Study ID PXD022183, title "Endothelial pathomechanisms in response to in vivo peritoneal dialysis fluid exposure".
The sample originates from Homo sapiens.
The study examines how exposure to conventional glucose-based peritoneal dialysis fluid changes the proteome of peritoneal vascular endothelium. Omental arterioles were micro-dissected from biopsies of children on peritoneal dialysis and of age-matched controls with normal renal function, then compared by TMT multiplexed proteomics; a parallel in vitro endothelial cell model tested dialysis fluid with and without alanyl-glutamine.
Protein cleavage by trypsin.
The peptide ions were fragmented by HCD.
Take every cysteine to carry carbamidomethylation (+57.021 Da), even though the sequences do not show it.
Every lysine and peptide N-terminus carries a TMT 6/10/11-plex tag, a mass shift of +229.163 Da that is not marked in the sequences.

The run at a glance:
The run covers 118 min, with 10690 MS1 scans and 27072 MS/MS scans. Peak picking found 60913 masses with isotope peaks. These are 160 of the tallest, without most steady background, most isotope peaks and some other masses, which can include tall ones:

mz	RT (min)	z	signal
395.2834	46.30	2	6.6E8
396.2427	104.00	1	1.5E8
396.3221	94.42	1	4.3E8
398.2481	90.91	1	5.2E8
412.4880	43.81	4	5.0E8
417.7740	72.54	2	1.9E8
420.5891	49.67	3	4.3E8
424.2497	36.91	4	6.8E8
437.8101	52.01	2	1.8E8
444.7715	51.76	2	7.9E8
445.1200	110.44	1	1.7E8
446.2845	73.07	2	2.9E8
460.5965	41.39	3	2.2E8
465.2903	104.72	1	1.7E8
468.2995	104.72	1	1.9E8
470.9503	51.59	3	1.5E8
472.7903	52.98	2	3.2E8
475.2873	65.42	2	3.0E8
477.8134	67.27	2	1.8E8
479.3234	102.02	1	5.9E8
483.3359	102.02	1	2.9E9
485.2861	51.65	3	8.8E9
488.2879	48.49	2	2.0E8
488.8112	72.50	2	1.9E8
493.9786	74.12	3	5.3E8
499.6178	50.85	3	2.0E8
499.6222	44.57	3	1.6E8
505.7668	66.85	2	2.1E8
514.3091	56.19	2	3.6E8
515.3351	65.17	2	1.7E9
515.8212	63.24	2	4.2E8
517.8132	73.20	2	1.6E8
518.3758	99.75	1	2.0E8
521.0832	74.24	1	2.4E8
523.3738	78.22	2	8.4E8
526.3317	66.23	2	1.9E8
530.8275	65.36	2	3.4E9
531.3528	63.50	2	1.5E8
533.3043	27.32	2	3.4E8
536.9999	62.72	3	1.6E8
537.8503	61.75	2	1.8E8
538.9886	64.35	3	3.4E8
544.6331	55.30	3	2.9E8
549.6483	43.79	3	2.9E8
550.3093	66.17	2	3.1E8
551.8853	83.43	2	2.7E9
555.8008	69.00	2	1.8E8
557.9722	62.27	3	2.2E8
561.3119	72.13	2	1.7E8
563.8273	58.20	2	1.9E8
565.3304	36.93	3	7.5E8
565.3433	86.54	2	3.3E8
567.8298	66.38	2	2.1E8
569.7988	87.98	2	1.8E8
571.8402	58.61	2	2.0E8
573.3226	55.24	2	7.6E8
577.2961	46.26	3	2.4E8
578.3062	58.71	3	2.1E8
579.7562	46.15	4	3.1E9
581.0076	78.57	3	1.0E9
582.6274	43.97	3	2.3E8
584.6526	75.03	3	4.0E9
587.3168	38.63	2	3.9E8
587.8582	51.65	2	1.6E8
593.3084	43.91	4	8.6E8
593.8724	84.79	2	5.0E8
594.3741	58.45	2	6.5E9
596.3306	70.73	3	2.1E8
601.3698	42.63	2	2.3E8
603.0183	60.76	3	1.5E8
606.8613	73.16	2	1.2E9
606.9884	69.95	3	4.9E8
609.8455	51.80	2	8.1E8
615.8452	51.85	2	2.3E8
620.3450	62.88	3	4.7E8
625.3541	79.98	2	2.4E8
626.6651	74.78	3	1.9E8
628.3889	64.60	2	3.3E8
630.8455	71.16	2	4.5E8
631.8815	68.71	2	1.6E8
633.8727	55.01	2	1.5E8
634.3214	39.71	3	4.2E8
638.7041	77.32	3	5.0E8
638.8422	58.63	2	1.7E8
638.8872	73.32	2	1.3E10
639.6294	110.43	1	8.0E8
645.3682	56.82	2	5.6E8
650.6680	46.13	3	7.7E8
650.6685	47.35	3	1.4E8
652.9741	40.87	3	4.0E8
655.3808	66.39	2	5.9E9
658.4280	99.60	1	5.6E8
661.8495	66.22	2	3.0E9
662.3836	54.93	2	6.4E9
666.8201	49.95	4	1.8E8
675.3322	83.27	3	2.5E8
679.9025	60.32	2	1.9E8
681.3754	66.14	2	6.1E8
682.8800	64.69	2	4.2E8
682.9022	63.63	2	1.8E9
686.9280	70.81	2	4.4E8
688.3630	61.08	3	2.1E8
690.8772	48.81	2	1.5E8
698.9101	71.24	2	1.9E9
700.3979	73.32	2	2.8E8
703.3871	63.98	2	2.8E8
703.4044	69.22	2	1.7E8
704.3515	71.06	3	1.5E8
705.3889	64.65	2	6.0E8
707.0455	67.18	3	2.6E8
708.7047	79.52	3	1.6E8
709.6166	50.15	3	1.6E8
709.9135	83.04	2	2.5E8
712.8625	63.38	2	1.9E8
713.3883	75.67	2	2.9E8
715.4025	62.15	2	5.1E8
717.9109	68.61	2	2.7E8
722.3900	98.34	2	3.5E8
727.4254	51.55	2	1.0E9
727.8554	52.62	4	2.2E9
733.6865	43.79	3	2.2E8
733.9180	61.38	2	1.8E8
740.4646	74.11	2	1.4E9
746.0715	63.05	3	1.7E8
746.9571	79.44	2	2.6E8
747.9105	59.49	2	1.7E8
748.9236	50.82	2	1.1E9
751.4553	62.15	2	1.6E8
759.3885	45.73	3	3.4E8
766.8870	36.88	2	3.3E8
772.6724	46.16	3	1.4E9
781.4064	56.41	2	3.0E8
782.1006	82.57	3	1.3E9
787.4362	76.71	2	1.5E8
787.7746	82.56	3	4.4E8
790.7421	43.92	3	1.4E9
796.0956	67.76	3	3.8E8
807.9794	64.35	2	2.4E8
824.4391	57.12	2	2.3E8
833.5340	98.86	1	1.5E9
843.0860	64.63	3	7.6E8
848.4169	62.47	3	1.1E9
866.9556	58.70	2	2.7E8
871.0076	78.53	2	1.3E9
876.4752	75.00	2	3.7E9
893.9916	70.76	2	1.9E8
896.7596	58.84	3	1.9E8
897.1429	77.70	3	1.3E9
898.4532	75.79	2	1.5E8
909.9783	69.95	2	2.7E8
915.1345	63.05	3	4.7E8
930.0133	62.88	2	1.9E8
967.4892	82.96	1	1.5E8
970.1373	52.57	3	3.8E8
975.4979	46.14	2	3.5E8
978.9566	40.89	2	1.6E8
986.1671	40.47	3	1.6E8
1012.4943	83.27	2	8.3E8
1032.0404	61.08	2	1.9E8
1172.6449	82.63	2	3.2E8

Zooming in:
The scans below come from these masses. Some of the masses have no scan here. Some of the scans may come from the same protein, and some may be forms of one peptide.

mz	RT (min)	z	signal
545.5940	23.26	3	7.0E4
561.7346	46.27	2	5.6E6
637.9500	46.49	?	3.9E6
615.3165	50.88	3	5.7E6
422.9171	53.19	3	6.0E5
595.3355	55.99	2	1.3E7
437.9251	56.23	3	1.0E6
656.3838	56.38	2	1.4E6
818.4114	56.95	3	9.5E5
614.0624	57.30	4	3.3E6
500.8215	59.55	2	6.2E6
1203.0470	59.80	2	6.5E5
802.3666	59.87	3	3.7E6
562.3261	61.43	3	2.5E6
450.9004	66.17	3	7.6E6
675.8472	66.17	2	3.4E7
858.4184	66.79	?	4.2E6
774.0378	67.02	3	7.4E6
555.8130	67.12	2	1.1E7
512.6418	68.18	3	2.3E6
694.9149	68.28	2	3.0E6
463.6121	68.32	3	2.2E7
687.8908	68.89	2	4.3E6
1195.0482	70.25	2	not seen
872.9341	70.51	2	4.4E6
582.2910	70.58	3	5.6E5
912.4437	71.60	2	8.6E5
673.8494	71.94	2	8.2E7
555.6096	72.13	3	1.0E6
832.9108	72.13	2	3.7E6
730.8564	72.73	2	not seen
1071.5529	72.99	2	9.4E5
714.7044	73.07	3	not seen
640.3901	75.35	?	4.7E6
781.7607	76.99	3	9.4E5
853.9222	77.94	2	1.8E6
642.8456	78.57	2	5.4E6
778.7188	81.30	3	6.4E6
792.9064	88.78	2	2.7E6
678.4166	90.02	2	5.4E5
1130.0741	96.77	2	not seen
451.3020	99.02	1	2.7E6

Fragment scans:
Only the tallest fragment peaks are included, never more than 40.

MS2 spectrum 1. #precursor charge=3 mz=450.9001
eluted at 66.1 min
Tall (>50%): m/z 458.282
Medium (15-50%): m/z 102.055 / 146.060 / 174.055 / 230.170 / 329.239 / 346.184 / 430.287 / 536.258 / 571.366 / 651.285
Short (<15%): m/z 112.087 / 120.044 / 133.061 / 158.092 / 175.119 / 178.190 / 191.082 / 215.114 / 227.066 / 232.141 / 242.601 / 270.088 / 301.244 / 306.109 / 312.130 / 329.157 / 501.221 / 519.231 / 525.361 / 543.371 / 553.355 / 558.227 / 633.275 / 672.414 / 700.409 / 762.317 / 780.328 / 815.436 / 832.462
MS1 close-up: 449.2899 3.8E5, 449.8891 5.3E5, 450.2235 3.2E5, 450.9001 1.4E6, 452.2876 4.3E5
Candidate: VELEDW(+3.99)NGR (confidence 90%)
Protein: Fibrinogen gamma chain (FGG, P02679)
Peak assignments:
102.055,immonium E
112.087,immonium R-NH3
158.092,y1-NH3
175.119,y1
215.114,y2-NH3
230.170,cleaved tag
232.141,y2
301.244,a1
306.109,int(DW(+3.99))
329.157,y3-NH3
329.239,b1
346.184,y3
430.287,a2
458.282,b2
519.231,y4-NH3
536.258,y4
543.371,a3
553.355,b3-H2O
571.366,b3
633.275,y5-H2O
651.285,y5
672.414,a4
700.409,b4
762.317,y6-H2O
780.328,y6
815.436,b5

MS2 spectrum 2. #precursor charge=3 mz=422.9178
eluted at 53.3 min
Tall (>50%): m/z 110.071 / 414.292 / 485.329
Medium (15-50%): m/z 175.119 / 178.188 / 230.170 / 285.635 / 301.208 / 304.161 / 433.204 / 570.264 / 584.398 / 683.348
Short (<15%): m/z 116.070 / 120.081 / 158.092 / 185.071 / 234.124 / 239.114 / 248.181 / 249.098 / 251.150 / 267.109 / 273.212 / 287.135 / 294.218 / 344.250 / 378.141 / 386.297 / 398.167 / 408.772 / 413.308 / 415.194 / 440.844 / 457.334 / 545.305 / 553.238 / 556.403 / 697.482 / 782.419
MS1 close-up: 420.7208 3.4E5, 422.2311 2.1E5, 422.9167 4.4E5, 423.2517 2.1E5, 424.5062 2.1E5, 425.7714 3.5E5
Candidate: AIAVLHEER (confidence 99%)
Protein: Immediate early response 3-interacting protein 1 (IER3IP1, Q9Y5U9)
Peak assignments:
110.071,immonium H
158.092,y1-NH3
175.119,y1
230.170,cleaved tag
239.114,int(HE-CO)
249.098,int(HE-H2O)
251.150,int(LH)
267.109,int(HE)
273.212,a1
285.635,y4++
287.135,y2-NH3
301.208,b1
304.161,y2
386.297,a2
408.772,b6-H2O++
414.292,b2
415.194,y3-H2O
433.204,y3
457.334,a3
485.329,b3
553.238,y4-NH3
556.403,a4
570.264,y4
584.398,b4
683.348,y5
697.482,b5
782.419,y6

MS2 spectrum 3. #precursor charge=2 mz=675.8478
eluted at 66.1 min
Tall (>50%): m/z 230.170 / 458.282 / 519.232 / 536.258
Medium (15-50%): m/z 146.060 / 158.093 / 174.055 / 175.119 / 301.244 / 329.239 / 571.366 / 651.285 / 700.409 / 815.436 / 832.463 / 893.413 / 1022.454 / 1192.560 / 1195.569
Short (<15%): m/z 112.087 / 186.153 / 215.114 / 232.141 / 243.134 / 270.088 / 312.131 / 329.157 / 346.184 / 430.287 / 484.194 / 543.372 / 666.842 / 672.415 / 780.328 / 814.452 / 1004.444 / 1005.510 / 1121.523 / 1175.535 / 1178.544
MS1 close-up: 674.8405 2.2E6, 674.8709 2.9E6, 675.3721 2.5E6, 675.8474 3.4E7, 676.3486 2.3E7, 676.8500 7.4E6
Same neutral mass as scan 1, in a different charge state and at about the same time. Shared peaks include that scan's b4, b5, y1, y2, y3, y4, y5 and y6.
Candidate: VELEDW(+3.99)NGR (confidence 90%)
Protein: Fibrinogen gamma chain (FGG, P02679)
Peak assignments:
112.087,immonium R-NH3
158.093,y1-NH3
175.119,y1
215.114,y2-NH3
230.170,cleaved tag
232.141,y2
243.134,int(EL)
301.244,a1
329.157,y3-NH3
329.239,b1
346.184,y3
430.287,a2
458.282,b2
519.232,y4-NH3
536.258,y4
543.372,a3
571.366,b3
651.285,y5
666.842,p-H2O++
672.415,a4
700.409,b4
780.328,y6
815.436,b5
893.413,y7
1004.444,y8-H2O
1005.510,b6
1022.454,y8

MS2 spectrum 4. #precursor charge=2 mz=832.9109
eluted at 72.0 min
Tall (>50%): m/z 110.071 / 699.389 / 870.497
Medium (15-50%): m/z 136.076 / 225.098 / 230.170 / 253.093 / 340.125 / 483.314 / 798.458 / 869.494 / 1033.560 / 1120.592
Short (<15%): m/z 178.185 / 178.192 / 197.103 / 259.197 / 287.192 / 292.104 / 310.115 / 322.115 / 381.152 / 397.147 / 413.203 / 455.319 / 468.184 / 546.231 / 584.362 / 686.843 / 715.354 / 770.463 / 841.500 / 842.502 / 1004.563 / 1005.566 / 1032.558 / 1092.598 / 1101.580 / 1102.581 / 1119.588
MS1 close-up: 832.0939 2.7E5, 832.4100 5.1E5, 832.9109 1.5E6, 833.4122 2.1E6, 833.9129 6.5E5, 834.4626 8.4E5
Candidate: GPVTDVAYSHDGAF (confidence 99%)
Protein: WD repeat-containing protein 1 (WDR1, O75083)
Peak assignments:
110.071,immonium H
136.076,immonium Y
197.103,int(SH-CO)
225.098,int(SH)
230.170,cleaved tag
253.093,int(HD)
259.197,a1
287.192,b1
310.115,int(HDG)
322.115,int(SHD-H2O)
340.125,int(SHD)
381.152,int(HDGA)
397.147,int(SHDG)
413.203,int(PVTD)
455.319,a3
483.314,b3
546.231,y5
584.362,b4
699.389,b5
770.463,a6
798.458,b6
841.500,a7
869.494,b7
870.497,b7 isotope
1004.563,a8
1032.558,b8
1101.580,b9-H2O
1119.588,b9

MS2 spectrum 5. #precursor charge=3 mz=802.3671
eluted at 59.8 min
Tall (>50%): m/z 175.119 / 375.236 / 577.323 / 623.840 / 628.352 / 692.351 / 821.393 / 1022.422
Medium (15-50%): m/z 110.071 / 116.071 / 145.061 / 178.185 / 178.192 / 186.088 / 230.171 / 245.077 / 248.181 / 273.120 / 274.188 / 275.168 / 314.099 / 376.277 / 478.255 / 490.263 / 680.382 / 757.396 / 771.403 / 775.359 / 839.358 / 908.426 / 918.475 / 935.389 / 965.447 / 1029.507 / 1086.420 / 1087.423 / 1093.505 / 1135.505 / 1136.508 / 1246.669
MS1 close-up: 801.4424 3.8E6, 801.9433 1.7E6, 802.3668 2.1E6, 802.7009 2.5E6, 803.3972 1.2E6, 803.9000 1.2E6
Candidate: M(+15.99)TVDESGQLISCSM(+15.99)DDTVR (confidence 99%)
Protein: WD repeat-containing protein 1 (WDR1, O75083)
Peak assignments:
175.119,y1
230.171,cleaved tag
273.120,int(SGQ)
274.188,y2
375.236,y3
478.255,b2
490.263,y4
577.323,b3
628.352,b4-CH4SO
692.351,b4
757.396,b5-CH4SO
775.359,y7-CH4SO
821.393,b5
839.358,y7
908.426,b6
935.389,y8-CH4SO
965.447,b7
1022.422,y9-CH4SO
1029.507,b8-CH4SO
1086.420,y9
1093.505,b8
1135.505,y10-CH4SO
1136.508,y10-CH4SO isotope

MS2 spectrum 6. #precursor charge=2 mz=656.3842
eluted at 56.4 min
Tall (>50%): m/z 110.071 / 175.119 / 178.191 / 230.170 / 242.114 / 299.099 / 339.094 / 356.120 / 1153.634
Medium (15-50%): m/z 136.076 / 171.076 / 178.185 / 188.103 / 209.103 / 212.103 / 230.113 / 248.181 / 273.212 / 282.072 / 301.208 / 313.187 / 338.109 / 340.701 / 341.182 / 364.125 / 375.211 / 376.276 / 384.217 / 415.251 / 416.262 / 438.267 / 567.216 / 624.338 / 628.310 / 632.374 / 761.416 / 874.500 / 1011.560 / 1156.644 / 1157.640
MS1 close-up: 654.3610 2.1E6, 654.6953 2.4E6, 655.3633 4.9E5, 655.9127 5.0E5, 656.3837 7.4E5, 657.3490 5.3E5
Candidate: AHLESLVASR (confidence 99%)
Protein: Tensin-1 (TNS1, Q9HBL0)
Peak assignments:
110.071,immonium H
175.119,y1
230.170,cleaved tag
273.212,a1
301.208,b1
375.211,b5-H2O++
384.217,b5++
438.267,b2
632.374,y6
761.416,y7
874.500,y8
1011.560,y9

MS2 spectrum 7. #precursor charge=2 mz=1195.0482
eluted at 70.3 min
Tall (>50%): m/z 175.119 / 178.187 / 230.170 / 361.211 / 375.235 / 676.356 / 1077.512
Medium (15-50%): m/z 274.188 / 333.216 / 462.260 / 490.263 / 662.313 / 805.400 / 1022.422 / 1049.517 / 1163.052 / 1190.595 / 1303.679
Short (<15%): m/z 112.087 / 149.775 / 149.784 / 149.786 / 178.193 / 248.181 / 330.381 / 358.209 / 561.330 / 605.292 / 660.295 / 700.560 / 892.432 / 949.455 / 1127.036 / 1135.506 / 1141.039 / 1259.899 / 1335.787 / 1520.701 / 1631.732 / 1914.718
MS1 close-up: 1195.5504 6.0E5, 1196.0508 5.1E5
Against scan 5, this peptide measures about 16.00 Da lighter. The peaks in common include scan 5's y1, y2, y3 and y4. Shifted by that mass: scan 5's b2 to 462.260, b3 to 561.330, b4 to 676.356, b5 to 805.400, b6 to 892.432.
Candidate: MTVDESGQLISCSM(+15.99)DDTVR (confidence 99%)
Protein: WD repeat-containing protein 1 (WDR1, O75083)
Peak assignments:
112.087,immonium R-NH3
175.119,y1
230.170,cleaved tag
274.188,y2
333.216,a1
358.209,y3-NH3
361.211,b1
375.235,y3
462.260,b2
490.263,y4
561.330,b3
605.292,y5
676.356,b4
805.400,b5
892.432,b6
949.455,b7
1022.422,y9-CH4SO
1049.517,a8
1077.512,b8
1135.506,y10-CH4SO
1163.052,p-CH4SO++
1190.595,b9
1303.679,b10
1520.701,y14-CH4SO

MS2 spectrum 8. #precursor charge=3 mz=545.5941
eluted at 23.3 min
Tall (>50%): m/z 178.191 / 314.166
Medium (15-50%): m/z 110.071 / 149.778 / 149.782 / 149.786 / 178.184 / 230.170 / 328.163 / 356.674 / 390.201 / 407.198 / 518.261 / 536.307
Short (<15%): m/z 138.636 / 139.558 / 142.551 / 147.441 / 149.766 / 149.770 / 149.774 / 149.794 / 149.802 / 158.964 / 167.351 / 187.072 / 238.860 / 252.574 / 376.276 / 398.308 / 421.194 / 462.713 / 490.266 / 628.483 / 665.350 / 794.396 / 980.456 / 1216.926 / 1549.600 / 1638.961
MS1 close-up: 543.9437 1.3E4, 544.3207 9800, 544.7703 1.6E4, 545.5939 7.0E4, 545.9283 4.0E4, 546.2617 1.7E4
Candidate: CQHGEEECK (confidence 99%)
Protein: Gamma-interferon-inducible lysosomal thiol reductase (IFI30, P13284)
Peak assignments:
110.071,immonium H
230.170,cleaved tag
328.163,b3++
356.674,b4++
376.276,y1
390.201,b1
421.194,b5++
490.266,a2
518.261,b2
536.307,y2
665.350,y3
794.396,y4
980.456,y6

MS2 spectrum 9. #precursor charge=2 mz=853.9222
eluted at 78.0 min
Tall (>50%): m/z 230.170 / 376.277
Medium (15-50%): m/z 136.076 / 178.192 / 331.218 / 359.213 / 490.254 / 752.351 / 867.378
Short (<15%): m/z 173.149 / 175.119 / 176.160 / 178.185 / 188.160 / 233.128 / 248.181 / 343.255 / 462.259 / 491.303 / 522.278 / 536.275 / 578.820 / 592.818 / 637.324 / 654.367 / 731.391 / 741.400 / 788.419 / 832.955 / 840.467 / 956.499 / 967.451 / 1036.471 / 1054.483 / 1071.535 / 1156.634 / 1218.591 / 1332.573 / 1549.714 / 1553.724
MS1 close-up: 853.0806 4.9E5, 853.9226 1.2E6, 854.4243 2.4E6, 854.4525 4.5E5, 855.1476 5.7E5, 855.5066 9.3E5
Candidate: EMFDDVSYDK (confidence 99%)
Protein: Endoplasmic reticulum aminopeptidase 1 (ERAP1, Q9NZ08)
Peak assignments:
136.076,immonium Y
230.170,cleaved tag
331.218,a1
359.213,b1
376.277,y1
462.259,a2
490.254,b2
491.303,y2
637.324,b3
654.367,y3
741.400,y4
752.351,b4
840.467,y5
867.378,b5

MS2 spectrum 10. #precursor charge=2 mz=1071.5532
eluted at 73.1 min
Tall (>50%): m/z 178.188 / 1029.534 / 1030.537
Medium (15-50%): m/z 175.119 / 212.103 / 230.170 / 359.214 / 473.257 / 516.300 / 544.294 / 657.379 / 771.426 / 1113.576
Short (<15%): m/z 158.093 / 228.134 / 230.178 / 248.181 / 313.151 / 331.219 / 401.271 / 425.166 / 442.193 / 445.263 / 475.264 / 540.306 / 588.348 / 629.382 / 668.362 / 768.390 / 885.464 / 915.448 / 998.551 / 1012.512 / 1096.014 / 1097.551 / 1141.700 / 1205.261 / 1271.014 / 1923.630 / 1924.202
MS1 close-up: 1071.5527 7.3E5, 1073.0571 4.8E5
Candidate: ENALNNLDPNTELNVSR (confidence 99%)
Protein: Dystrobrevin alpha (DTNA, Q9Y4J8)
Peak assignments:
158.093,y1-NH3
175.119,y1
212.103,int(PN)
228.134,int(LN)
230.170,cleaved tag
313.151,int(PNT)
331.219,a1
359.214,b1
442.193,int(PNTE)
445.263,a2
473.257,b2
475.264,y4
516.300,a3
544.294,b3
588.348,y5
629.382,a4
657.379,b4
771.426,b5
885.464,b6
915.448,y8-NH3
998.551,b7
1012.512,y9-NH3
1029.534,y9
1030.537,y9 isotope
1113.576,b8

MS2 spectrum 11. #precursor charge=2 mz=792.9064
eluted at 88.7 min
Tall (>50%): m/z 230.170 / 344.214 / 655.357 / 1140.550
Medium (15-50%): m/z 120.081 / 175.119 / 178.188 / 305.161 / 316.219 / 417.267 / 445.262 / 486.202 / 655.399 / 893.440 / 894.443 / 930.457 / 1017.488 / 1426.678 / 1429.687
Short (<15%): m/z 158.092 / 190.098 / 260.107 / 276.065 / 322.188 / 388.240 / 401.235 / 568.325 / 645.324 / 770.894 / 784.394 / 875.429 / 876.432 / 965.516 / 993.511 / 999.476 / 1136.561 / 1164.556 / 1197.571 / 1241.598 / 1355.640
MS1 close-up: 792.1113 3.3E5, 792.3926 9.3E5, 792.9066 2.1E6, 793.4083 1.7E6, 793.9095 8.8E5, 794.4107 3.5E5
Candidate: NTPLCDSFVFR (confidence 99%)
Protein: Fatty acid CoA ligase Acsl3 (ACSL3, O95573)
Peak assignments:
120.081,immonium F
158.092,y1-NH3
175.119,y1
230.170,cleaved tag
276.065,int(CD)
305.161,y2-NH3
316.219,a1
322.188,y2
344.214,b1
417.267,a2
445.262,b2
486.202,int(PLCD)
568.325,y4
655.357,y5
655.399,b4
784.394,p-NH3++
930.457,b6
999.476,b7-H2O
1017.488,b7
1136.561,a8
1140.550,y9
1164.556,b8
1241.598,y10

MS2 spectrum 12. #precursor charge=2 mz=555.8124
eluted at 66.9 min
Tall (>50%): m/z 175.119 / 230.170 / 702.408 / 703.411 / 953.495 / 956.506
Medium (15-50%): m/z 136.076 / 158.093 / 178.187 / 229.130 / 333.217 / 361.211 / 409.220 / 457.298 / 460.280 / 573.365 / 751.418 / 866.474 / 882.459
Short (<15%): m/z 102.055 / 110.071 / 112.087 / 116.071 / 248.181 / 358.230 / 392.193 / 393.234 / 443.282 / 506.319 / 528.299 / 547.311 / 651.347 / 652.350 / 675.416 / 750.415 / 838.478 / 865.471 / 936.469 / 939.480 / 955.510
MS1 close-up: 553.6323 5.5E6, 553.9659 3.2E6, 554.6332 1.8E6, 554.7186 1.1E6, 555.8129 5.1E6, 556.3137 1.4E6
Candidate: MVIEYAR (confidence 99%)
Protein: Beta-hexosaminidase subunit beta (HEXB, P07686)
Peak assignments:
102.055,immonium E
112.087,immonium R-NH3
136.076,immonium Y
158.093,y1-NH3
175.119,y1
229.130,y2-NH3
230.170,cleaved tag
333.217,a1
361.211,b1
392.193,y3-NH3
409.220,y3
460.280,b2
573.365,b3
651.347,y5
702.408,b4
750.415,y6
865.471,b5

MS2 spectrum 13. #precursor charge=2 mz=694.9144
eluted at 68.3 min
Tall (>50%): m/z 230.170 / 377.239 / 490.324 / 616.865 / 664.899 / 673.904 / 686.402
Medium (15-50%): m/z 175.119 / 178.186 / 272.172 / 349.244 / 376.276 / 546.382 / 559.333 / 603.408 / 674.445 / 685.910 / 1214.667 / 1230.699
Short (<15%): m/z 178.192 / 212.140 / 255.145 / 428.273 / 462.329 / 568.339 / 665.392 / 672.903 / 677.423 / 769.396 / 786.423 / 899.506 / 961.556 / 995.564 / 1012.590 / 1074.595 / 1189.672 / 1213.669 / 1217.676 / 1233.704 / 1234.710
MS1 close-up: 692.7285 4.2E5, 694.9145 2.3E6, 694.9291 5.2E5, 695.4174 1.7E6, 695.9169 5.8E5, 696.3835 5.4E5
Candidate: FLIATGERPR (confidence 99%)
Protein: Thioredoxin reductase 1, cytoplasmic (TXNRD1, Q16881)
Peak assignments:
175.119,y1
230.170,cleaved tag
255.145,y2-NH3
272.172,y2
349.244,a1
377.239,b1
428.273,y3
462.329,a2
490.324,b2
559.333,b8++
603.408,b3
674.445,b4
685.910,p-H2O++
686.402,p-NH3++
769.396,y7-NH3
786.423,y7
899.506,y8
961.556,b7
995.564,y9-NH3
1012.590,y9

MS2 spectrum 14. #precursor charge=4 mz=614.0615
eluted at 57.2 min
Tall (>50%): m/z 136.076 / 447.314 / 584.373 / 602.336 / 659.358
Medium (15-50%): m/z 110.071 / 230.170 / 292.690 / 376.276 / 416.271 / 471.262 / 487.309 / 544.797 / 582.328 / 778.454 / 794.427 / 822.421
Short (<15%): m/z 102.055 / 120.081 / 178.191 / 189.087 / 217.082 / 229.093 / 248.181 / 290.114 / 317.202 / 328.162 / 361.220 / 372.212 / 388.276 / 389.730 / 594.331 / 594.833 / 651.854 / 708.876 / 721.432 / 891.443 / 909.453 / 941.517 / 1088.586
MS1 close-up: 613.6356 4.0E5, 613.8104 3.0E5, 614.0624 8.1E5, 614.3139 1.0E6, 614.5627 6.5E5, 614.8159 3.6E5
Candidate: SVADGYSENNVFYGHHAK (confidence 99%)
Protein: WD repeat-containing protein 1 (WDR1, O75083)
Peak assignments:
102.055,immonium E
110.071,immonium H
120.081,immonium F
136.076,immonium Y
189.087,int(SE-CO)
217.082,int(SE)
229.093,int(NN)
230.170,cleaved tag
292.690,y3++
317.202,b1
328.162,int(NNV)
361.220,y4++
376.276,y1
388.276,a2
389.730,y5++
416.271,b2
447.314,y2
471.262,y6++
487.309,b3
544.797,y7++
584.373,y3
594.331,y8++
594.833,y8++ isotope
602.336,b4
659.358,b5
721.432,y4
778.454,y5
794.427,a6
822.421,b6
891.443,b7-H2O
909.453,b7
941.517,y6
1088.586,y7

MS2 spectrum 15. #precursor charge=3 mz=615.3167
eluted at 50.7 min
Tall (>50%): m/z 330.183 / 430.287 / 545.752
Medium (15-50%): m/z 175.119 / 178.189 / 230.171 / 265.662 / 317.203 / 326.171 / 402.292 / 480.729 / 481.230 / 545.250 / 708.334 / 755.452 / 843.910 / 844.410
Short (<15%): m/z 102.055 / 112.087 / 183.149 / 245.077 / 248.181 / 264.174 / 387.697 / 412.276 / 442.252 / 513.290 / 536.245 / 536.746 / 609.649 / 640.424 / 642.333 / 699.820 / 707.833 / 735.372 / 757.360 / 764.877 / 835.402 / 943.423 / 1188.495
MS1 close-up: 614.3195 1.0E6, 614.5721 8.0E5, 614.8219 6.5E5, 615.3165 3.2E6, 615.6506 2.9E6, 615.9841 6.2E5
Candidate: SIPLDEGEDEAQRR (confidence 99%)
Protein: Cytoplasmic dynein 1 heavy chain 1 (DYNC1H1, Q14204)
Peak assignments:
102.055,immonium E
112.087,immonium R-NH3
175.119,y1
230.171,cleaved tag
245.077,int(DE)
265.662,y4++
317.203,b1
326.171,int(PLD)
330.183,y5++
387.697,y6++
402.292,a2
412.276,b2-H2O
430.287,b2
442.252,y3-NH3
480.729,y8++
513.290,y4-NH3
536.245,y9-H2O++
545.250,y9++
640.424,b4
642.333,y5-NH3
707.833,y12++
755.452,b5
757.360,y6-NH3
943.423,y8-NH3

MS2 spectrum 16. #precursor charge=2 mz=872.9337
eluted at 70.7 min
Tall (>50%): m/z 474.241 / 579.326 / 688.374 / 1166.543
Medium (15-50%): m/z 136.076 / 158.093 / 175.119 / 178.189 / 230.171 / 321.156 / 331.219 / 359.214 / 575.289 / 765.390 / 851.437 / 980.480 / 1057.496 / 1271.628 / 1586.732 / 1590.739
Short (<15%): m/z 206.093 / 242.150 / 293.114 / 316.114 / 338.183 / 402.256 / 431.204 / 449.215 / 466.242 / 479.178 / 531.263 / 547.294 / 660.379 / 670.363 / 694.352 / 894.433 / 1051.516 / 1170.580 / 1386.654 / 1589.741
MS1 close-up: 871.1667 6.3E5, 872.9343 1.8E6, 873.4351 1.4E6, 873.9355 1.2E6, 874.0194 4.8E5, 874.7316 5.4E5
Candidate: EDTIYEADLQYR (confidence 99%)
Protein: Integrin alpha-1 (ITGA1, P56199)
Peak assignments:
136.076,immonium Y
158.093,y1-NH3
175.119,y1
230.171,cleaved tag
242.150,int(LQ)
293.114,int(YE)
316.114,int(EAD)
321.156,y2-NH3
331.219,a1
338.183,y2
359.214,b1
449.215,y3-NH3
466.242,y3
474.241,b2
479.178,int(YEAD)
547.294,a3
575.289,b3
579.326,y4
660.379,a4
670.363,b4-H2O
688.374,b4
694.352,y5
765.390,y6
851.437,b5
894.433,y7
980.480,b6
1051.516,b7
1057.496,y8
1166.543,b8
1170.580,y9
1271.628,y10
1386.654,y11

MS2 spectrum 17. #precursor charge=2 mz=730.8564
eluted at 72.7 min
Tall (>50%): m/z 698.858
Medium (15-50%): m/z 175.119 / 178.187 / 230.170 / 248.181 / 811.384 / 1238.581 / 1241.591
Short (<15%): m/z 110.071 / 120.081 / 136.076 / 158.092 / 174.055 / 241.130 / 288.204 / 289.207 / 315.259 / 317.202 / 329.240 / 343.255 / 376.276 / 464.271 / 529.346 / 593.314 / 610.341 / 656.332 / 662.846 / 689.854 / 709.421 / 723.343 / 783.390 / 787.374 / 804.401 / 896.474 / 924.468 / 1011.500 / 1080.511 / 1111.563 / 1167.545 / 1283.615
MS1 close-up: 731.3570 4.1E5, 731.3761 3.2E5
Candidate: SFEW(+31.99)LSQM(+15.99)R (confidence 90%)
Protein: Cytoplasmic dynein 1 heavy chain 1 (DYNC1H1, Q14204)
Peak assignments:
120.081,immonium F
158.092,y1-NH3
175.119,y1
230.170,cleaved tag
289.207,a1
317.202,b1
464.271,b2
593.314,b3
698.858,p-CH4SO++
783.390,a4
804.401,y6-CH4SO
811.384,b4
896.474,a5
924.468,b5
1011.500,b6
1080.511,y8-CH4SO

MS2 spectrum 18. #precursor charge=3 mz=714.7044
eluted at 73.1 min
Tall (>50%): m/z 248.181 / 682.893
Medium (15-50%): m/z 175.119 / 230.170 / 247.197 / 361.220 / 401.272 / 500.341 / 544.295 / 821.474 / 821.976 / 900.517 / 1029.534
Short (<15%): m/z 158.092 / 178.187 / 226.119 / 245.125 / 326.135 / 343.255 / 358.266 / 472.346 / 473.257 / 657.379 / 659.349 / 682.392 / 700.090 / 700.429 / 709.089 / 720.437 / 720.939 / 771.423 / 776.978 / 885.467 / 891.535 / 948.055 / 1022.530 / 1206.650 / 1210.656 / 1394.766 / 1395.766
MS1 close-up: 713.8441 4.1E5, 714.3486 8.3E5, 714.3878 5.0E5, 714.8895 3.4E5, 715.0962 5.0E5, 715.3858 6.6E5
The same neutral mass as scan 10, in a different charge state and at about the same time. Recurring here: that scan's b2, b3, b4, b5, b6, y1 and y9.
Candidate: ENALNNLDPNTELNVSR (confidence 99%)
Protein: Dystrobrevin alpha (DTNA, Q9Y4J8)
Peak assignments:
158.092,y1-NH3
175.119,y1
230.170,cleaved tag
245.125,y2-NH3
361.220,y3
473.257,b2
544.295,b3
657.379,b4
771.423,b5
885.467,b6
1029.534,y9

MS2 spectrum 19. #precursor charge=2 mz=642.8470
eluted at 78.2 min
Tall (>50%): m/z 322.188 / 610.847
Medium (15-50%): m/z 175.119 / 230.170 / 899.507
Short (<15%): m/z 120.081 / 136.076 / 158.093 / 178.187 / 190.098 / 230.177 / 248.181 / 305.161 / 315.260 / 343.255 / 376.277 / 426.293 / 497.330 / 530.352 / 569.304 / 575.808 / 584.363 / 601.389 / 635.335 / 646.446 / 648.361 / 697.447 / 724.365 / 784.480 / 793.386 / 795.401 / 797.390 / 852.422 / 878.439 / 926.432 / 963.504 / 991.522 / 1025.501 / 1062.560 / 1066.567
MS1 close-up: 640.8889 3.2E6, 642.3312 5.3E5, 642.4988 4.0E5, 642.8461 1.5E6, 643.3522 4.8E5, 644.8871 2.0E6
Candidate: LM(+15.99)ASLSDFR (confidence 99%)
Protein: Transforming growth factor beta-1-induced transcript 1 protein (TGFB1I1, O43294)
Peak assignments:
120.081,immonium F
158.093,y1-NH3
175.119,y1
230.170,cleaved tag
305.161,y2-NH3
315.260,a1
322.188,y2
343.255,b1
426.293,b2-CH4SO
497.330,b3-CH4SO
584.363,b4-CH4SO
610.847,p-CH4SO++
648.361,b4
697.447,b5-CH4SO
724.365,y6
784.480,b6-CH4SO
795.401,y7
878.439,y8-CH4SO
899.507,b7-CH4SO
963.504,b7

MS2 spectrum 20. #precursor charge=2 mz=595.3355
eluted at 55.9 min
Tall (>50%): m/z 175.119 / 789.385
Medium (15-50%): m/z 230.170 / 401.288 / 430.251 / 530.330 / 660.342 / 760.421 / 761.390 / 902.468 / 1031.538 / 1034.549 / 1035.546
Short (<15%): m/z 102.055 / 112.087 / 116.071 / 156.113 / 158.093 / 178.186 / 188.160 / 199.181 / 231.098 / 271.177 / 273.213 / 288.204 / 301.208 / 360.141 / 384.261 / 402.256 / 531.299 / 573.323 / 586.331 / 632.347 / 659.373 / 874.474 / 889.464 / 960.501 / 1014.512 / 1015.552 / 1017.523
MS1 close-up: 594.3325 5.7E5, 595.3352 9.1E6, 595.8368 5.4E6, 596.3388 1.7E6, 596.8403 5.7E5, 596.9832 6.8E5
Candidate: AETEELIR (confidence 99%)
Protein: Protein PML (PML, P29590)
Peak assignments:
102.055,immonium E
112.087,immonium R-NH3
158.093,y1-NH3
175.119,y1
230.170,cleaved tag
231.098,int(ET)
271.177,y2-NH3
273.213,a1
288.204,y2
301.208,b1
360.141,int(ETE)
384.261,y3-NH3
401.288,y3
402.256,a2
430.251,b2
530.330,y4
531.299,b3
586.331,p-H2O++
632.347,a4
659.373,y5
660.342,b4
760.421,y6
761.390,a5
789.385,b5
874.474,a6
889.464,y7
902.468,b6
1015.552,b7

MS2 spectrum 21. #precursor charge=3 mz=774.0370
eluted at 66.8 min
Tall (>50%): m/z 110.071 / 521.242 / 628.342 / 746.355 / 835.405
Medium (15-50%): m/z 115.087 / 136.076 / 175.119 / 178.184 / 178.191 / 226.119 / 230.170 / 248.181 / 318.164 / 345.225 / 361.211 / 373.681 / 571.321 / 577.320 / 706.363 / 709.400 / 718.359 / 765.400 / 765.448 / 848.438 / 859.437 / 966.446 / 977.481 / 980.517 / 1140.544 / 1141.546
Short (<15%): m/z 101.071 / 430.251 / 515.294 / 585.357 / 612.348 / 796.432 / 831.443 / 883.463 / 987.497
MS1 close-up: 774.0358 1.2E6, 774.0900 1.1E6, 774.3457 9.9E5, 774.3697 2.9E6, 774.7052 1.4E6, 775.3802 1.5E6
Candidate: EAFEEMEGTSPSSPPPSGVR (confidence 99%)
Protein: Tensin-1 (TNS1, Q9HBL0)
Peak assignments:
175.119,y1
230.170,cleaved tag
430.251,b2
515.294,y5
577.320,b3
612.348,y6
706.363,b4
709.400,y7
796.432,y8
835.405,b5
883.463,y9
966.446,b6
980.517,y10
Probably co-isolated: MCPQLQQYEM(+15.99)HGPEGLR/3 at m/z 773.70, with y3 345.225, b2 521.242, y5 571.321, y6 628.342, b4 746.355, y7 765.400, b5 859.437, b6 987.497

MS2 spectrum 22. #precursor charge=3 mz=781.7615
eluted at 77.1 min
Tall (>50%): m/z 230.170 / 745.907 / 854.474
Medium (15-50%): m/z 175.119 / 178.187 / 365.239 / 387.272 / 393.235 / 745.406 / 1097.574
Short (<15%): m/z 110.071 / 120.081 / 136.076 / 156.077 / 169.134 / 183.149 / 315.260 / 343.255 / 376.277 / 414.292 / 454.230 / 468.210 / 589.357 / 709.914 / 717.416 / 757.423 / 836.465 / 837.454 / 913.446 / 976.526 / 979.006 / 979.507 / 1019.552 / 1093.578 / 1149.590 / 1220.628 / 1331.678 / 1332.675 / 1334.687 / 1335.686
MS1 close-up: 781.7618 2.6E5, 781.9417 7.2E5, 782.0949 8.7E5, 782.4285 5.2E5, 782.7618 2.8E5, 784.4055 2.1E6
Candidate: YPVAGYRPLQDPPSADLVR (confidence 90%)
Protein: E3 ubiquitin-protein ligase RNF123 (RNF123, Q5XPI4)
Peak assignments:
136.076,immonium Y
175.119,y1
230.170,cleaved tag
365.239,a1
387.272,y3
393.235,b1
454.230,int(PLQD)
468.210,int(PPSAD)
589.357,b3
717.416,b5
745.406,b11++
745.907,b11++ isotope
757.423,y7
836.465,y8-H2O
837.454,y8-NH3
854.474,y8
979.006,b16++
979.507,b16++ isotope
1019.552,b7-NH3

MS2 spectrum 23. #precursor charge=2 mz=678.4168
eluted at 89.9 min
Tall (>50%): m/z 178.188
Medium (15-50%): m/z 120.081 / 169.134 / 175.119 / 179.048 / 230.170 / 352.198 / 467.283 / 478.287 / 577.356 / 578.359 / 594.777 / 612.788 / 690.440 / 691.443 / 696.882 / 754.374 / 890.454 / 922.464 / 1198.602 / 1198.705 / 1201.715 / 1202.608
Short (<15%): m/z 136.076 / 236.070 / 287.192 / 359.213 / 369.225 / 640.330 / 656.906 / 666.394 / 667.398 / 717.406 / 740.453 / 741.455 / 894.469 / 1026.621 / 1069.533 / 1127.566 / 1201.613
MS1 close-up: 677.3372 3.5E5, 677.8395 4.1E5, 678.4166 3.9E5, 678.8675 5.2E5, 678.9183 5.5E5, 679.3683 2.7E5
Candidate: TFVLPVTPPR (confidence 99%)
Protein: Intercellular adhesion molecule 3 (ICAM3, P32942)
Peak assignments:
120.081,immonium F
175.119,y1
230.170,cleaved tag
352.198,y3-NH3
369.225,y3
478.287,b2
577.356,b3
666.394,y6
690.440,b4

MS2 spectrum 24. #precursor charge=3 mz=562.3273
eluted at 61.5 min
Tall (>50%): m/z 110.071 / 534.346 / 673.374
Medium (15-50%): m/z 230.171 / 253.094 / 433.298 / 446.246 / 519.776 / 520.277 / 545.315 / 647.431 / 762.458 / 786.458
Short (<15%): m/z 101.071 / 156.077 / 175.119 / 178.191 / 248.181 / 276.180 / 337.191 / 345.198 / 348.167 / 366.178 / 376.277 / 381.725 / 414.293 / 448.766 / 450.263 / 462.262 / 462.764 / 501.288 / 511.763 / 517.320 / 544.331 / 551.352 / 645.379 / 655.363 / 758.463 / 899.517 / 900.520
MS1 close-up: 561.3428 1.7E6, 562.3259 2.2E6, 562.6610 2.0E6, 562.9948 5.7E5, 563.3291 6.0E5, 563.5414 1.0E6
Candidate: DTVQIHDITGK (confidence 99%)
Protein: Fibrinogen gamma chain (FGG, P02679)
Peak assignments:
101.071,immonium Q
110.071,immonium H
230.171,cleaved tag
253.094,int(HD)
345.198,b1
366.178,int(IHD)
376.277,y1
433.298,y2
446.246,b2
450.263,y6++
462.262,b6++
517.320,a3
519.776,b7++
534.346,y3
545.315,b3
645.379,a4
647.431,y4
673.374,b4
758.463,a5
762.458,y5
786.458,b5
899.517,y6
900.520,y6 isotope

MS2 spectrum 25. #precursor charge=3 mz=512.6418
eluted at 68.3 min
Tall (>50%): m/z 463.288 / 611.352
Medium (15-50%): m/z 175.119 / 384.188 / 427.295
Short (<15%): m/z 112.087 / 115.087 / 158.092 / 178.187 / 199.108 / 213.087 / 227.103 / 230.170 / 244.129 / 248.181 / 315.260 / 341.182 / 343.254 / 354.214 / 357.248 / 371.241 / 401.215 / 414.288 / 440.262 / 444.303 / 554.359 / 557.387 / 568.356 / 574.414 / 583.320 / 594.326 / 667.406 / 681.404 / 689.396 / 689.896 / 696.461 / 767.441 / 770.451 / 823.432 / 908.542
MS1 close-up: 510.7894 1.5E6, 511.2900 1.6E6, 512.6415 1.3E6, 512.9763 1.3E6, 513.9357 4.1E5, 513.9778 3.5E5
Candidate: ITLRPDPLPER (confidence 99%)
Protein: YLP motif-containing protein 1 (YLPM1, P49750)
Peak assignments:
112.087,immonium R-NH3
158.092,y1-NH3
175.119,y1
199.108,int(PE-CO)
213.087,int(PD)
227.103,int(PE)
230.170,cleaved tag
315.260,a1
343.254,b1
357.248,b4++
371.241,int(TLR)
384.188,y3-NH3
401.215,y3
444.303,b2
463.288,b6++
557.387,b3
568.356,b8++
594.326,y5-NH3
611.352,y5
681.404,b10++
696.461,b4-NH3
823.432,y7
908.542,b6-NH3

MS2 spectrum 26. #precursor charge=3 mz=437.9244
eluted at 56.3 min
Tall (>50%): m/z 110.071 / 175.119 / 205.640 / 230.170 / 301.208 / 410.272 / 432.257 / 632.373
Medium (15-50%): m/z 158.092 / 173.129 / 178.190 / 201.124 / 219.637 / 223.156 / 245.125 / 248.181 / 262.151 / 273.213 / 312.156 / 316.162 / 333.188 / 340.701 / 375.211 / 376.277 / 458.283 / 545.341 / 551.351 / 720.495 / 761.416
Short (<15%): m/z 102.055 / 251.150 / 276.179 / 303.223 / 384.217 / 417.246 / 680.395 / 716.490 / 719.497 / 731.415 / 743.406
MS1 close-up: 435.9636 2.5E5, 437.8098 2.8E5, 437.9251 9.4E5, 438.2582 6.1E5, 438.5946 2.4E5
The same neutral mass as scan 6, in a different charge state and at about the same time. Recurring here: scan 6's b1, b5++, y1, y6 and y7.
Candidate: AHLESLVASR (confidence 99%)
Protein: Tensin-1 (TNS1, Q9HBL0)
Peak assignments:
102.055,immonium E
110.071,immonium H
158.092,y1-NH3
173.129,int(SL-CO)
175.119,y1
201.124,int(SL)
219.637,b2++
223.156,int(HL-CO)
230.170,cleaved tag
245.125,y2-NH3
251.150,int(HL)
262.151,y2
273.213,a1
276.179,b3++
301.208,b1
316.162,y3-NH3
333.188,y3
340.701,b4++
375.211,b5-H2O++
384.217,b5++
410.272,a2
432.257,y4
545.341,y5
551.351,b3
632.373,y6
680.395,b4
743.406,y7-H2O
761.416,y7

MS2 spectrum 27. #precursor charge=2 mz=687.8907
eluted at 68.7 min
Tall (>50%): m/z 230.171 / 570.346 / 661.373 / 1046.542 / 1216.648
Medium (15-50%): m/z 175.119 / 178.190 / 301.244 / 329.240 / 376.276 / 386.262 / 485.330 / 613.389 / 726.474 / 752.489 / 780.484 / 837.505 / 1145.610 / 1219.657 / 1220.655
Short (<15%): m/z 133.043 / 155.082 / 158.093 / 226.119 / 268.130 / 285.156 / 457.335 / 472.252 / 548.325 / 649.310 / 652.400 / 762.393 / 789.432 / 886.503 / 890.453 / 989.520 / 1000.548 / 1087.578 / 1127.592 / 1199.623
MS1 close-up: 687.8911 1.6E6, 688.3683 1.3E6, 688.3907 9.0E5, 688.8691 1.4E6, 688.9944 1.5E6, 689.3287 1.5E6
Candidate: VGVQLCNSLR (confidence 99%)
Protein: Target of Nesh-SH3 (ABI3BP, Q7Z7G0)
Peak assignments:
133.043,immonium C(cam)
158.093,y1-NH3
175.119,y1
230.171,cleaved tag
285.156,int(GVQ)
301.244,a1
329.240,b1
386.262,b2
457.335,a3
472.252,y4-NH3
485.330,b3
613.389,b4
649.310,y5
726.474,b5
762.393,y6
886.503,b6
890.453,y7
989.520,y8
1000.548,b7
1046.542,y9
1087.578,b8

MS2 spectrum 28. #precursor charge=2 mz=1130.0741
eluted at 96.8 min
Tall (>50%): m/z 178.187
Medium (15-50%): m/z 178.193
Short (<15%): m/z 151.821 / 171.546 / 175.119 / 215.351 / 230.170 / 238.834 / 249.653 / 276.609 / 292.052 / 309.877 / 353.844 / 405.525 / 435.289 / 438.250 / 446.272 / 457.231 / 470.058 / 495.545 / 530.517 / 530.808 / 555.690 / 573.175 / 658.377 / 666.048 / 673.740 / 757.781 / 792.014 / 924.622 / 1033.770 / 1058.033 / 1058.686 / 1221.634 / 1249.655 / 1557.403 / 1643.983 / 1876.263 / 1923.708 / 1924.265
Candidate: no peptide assigned

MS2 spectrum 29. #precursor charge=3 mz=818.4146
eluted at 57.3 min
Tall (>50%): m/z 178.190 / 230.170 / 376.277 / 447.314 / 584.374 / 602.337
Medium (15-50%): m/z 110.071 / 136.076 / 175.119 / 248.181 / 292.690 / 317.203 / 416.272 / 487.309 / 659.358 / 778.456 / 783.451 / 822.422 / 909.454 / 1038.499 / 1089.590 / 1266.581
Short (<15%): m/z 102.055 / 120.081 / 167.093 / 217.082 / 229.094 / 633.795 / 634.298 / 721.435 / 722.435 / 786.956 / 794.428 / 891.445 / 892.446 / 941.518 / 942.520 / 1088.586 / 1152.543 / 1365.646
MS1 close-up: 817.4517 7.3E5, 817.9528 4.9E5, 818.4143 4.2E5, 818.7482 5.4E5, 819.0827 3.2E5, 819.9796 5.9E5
Same neutral mass as scan 14, at another charge and at about the same time. Shared peaks include scan 14's y1, y2, y3, y3++, y4, y5, y6 and y7.
Candidate: SVADGYSENNVFYGHHAK (confidence 99%)
Protein: WD repeat-containing protein 1 (WDR1, O75083)
Peak assignments:
102.055,immonium E
110.071,immonium H
120.081,immonium F
136.076,immonium Y
217.082,int(SE)
229.094,int(NN)
230.170,cleaved tag
292.690,y3++
317.203,b1
376.277,y1
416.272,b2
447.314,y2
487.309,b3
584.374,y3
602.337,b4
659.358,b5
721.435,y4
778.456,y5
794.428,a6
822.422,b6
891.445,b7-H2O
892.446,b7-H2O isotope
909.454,b7
941.518,y6
1038.499,b8
1088.586,y7
1089.590,y7 isotope
1152.543,b9
1266.581,b10
1365.646,b11

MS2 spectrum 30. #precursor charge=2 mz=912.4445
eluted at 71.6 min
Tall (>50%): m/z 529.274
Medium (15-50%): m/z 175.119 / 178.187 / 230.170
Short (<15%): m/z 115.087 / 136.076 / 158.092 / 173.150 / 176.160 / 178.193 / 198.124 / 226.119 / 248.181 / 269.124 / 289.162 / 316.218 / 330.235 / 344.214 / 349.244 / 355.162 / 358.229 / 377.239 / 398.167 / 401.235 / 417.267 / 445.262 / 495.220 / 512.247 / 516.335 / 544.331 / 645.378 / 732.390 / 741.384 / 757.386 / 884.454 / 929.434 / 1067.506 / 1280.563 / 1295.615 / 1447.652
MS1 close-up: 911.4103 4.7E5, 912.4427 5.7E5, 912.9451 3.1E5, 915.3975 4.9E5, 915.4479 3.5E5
Candidate: NTVTFCDLDPQER (confidence 99%)
Protein: Tensin-1 (TNS1, Q9HBL0)
Peak assignments:
158.092,y1-NH3
175.119,y1
198.124,int(PQ-CO)
226.119,int(PQ)
230.170,cleaved tag
316.218,a1
344.214,b1
355.162,int(PQE)
417.267,a2
445.262,b2
512.247,y4-NH3
516.335,a3
529.274,y4
544.331,b3
645.378,b4
757.386,y6
1067.506,b7
1280.563,y10
1295.615,b9

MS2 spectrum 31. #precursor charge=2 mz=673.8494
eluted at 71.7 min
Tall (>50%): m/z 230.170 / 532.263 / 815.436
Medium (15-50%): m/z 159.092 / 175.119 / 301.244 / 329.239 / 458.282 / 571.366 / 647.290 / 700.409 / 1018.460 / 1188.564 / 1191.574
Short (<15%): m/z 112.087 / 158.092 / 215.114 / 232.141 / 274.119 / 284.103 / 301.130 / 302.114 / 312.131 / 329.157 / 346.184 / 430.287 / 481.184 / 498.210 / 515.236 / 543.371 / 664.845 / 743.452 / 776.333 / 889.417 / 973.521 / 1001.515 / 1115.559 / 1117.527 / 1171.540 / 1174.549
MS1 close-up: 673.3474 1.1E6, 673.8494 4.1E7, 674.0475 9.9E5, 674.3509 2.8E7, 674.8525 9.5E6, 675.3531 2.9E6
Relative to scan 1, the neutral mass is about 3.99 Da lighter. The peaks in common include scan 1's b1, b2, b3, b4, b5, y1, y2 and y3. Shifted by that mass: scan 1's y4 to 532.263, y5 to 647.290, y6 to 776.333.
Candidate: VELEDWNGR (confidence 99%)
Protein: Fibrinogen gamma chain (FGG, P02679)
Peak assignments:
112.087,immonium R-NH3
158.092,y1-NH3
159.092,immonium W
175.119,y1
215.114,y2-NH3
230.170,cleaved tag
232.141,y2
274.119,int(DW-CO)
301.130,int(WN)
301.244,a1
302.114,int(DW)
329.157,y3-NH3
329.239,b1
346.184,y3
430.287,a2
458.282,b2
515.236,y4-NH3
532.263,y4
543.371,a3
571.366,b3
647.290,y5
664.845,p-H2O++
700.409,b4
776.333,y6
815.436,b5
889.417,y7
973.521,a6
1001.515,b6
1018.460,y8
1115.559,b7

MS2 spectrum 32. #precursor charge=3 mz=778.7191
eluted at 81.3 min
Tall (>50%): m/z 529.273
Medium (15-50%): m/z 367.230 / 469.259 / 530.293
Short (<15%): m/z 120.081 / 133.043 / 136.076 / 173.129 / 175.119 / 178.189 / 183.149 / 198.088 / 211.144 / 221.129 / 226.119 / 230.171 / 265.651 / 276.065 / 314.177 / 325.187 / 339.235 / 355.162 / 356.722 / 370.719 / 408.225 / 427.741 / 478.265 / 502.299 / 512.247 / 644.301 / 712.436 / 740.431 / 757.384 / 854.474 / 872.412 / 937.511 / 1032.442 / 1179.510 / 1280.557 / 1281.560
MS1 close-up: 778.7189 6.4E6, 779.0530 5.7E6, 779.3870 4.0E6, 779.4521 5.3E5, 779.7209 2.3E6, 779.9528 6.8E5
Relative to scan 30, this peptide measures about 510.26 Da heavier. Recurring here: scan 30's y1, y4, y6 and y10. Moved by the same mass: scan 30's b1 to 854.474 (b5 here).
Candidate: HYPLNTVTFCDLDPQER (confidence 99%)
Protein: Tensin-1 (TNS1, Q9HBL0)
Peak assignments:
120.081,immonium F
133.043,immonium C(cam)
136.076,immonium Y
175.119,y1
183.149,int(PL-CO)
211.144,int(PL)
226.119,int(PQ)
230.171,cleaved tag
265.651,b2++
276.065,int(CD)
314.177,b3++
325.187,int(PLN)
339.235,a1
355.162,int(PQE)
367.230,b1
370.719,b4++
427.741,b5++
469.259,b6-H2O++
478.265,b6++
502.299,a2
512.247,y4-NH3
529.273,y4
530.293,b2
644.301,y5
712.436,a4
740.431,b4
757.384,y6
854.474,b5
872.412,y7
937.511,b6-H2O
1032.442,y8
1179.510,y9
1280.557,y10
1281.560,y10 isotope

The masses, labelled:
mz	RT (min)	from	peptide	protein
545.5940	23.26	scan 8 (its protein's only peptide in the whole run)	CQHGEEECK	IFI30 (rests on one peptide)
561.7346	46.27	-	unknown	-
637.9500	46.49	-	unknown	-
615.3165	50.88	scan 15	SIPLDEGEDEAQRR	DYNC1H1
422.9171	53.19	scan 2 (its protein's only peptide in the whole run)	AIAVLHEER	IER3IP1 (rests on one peptide)
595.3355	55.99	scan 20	AETEELIR	PML
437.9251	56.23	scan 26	AHLESLVASR	TNS1
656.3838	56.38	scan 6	AHLESLVASR	TNS1
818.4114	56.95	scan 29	SVADGYSENNVFYGHHAK	WDR1
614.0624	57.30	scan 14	SVADGYSENNVFYGHHAK	WDR1
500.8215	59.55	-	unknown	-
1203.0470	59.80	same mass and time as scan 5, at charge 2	M(+15.99)TVDESGQLISCSM(+15.99)DDTVR	WDR1
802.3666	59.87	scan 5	M(+15.99)TVDESGQLISCSM(+15.99)DDTVR	WDR1
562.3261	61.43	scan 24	DTVQIHDITGK	FGG
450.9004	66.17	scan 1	VELEDW(+3.99)NGR	FGG
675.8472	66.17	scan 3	VELEDW(+3.99)NGR	FGG
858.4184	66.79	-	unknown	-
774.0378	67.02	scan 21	EAFEEMEGTSPSSPPPSGVR	TNS1
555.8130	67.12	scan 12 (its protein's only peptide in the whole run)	MVIEYAR	HEXB (rests on one peptide)
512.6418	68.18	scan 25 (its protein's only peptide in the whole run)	ITLRPDPLPER	YLPM1 (rests on one peptide)
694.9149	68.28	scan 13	FLIATGERPR	TXNRD1
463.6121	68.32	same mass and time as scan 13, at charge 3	FLIATGERPR	TXNRD1
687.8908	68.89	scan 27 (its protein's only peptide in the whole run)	VGVQLCNSLR	ABI3BP (rests on one peptide)
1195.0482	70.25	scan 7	MTVDESGQLISCSM(+15.99)DDTVR	WDR1
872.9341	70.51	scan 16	EDTIYEADLQYR	ITGA1
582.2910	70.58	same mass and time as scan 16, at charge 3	EDTIYEADLQYR	ITGA1
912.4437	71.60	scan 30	NTVTFCDLDPQER	TNS1
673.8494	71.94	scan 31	VELEDWNGR	FGG
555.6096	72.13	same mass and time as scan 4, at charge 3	GPVTDVAYSHDGAF	WDR1
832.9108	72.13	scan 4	GPVTDVAYSHDGAF	WDR1
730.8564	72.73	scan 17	SFEW(+31.99)LSQM(+15.99)R	DYNC1H1
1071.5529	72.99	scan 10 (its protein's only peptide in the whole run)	ENALNNLDPNTELNVSR	DTNA (rests on one peptide)
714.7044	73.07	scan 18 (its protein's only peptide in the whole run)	ENALNNLDPNTELNVSR	DTNA (rests on one peptide)
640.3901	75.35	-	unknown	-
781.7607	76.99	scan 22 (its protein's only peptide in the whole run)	YPVAGYRPLQDPPSADLVR	RNF123 (rests on one peptide)
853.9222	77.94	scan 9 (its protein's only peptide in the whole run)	EMFDDVSYDK	ERAP1 (rests on one peptide)
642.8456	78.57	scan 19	LM(+15.99)ASLSDFR	TGFB1I1
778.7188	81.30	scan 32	HYPLNTVTFCDLDPQER	TNS1
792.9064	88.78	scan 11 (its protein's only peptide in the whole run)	NTPLCDSFVFR	ACSL3 (rests on one peptide)
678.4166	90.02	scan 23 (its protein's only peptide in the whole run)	TFVLPVTPPR	ICAM3 (rests on one peptide)
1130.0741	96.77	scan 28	unknown	-
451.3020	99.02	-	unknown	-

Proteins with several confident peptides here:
- Scans 1, 3, 24 and 31: 2 peptides of Fibrinogen gamma chain (FGG, P02679). These scans cover residues 167-177 and 274-282 of its 453 residues.
- Scans 4, 5, 7, 14 and 29: 3 peptides of WD repeat-containing protein 1 (WDR1, O75083). These scans cover residues 371-389, 490-503 and 517-534 of its 606 residues.
- Scans 6, 21, 26, 30 and 32: 4 peptides of Tensin-1 (TNS1, Q9HBL0). These scans cover residues 795-804, 1076-1095 and 1764-1780 of its 1839 residues.
- Scans 15 and 17: 2 peptides of Cytoplasmic dynein 1 heavy chain 1 (DYNC1H1, Q14204). These scans cover residues 1835-1843 and 2384-2397 of its 4646 residues.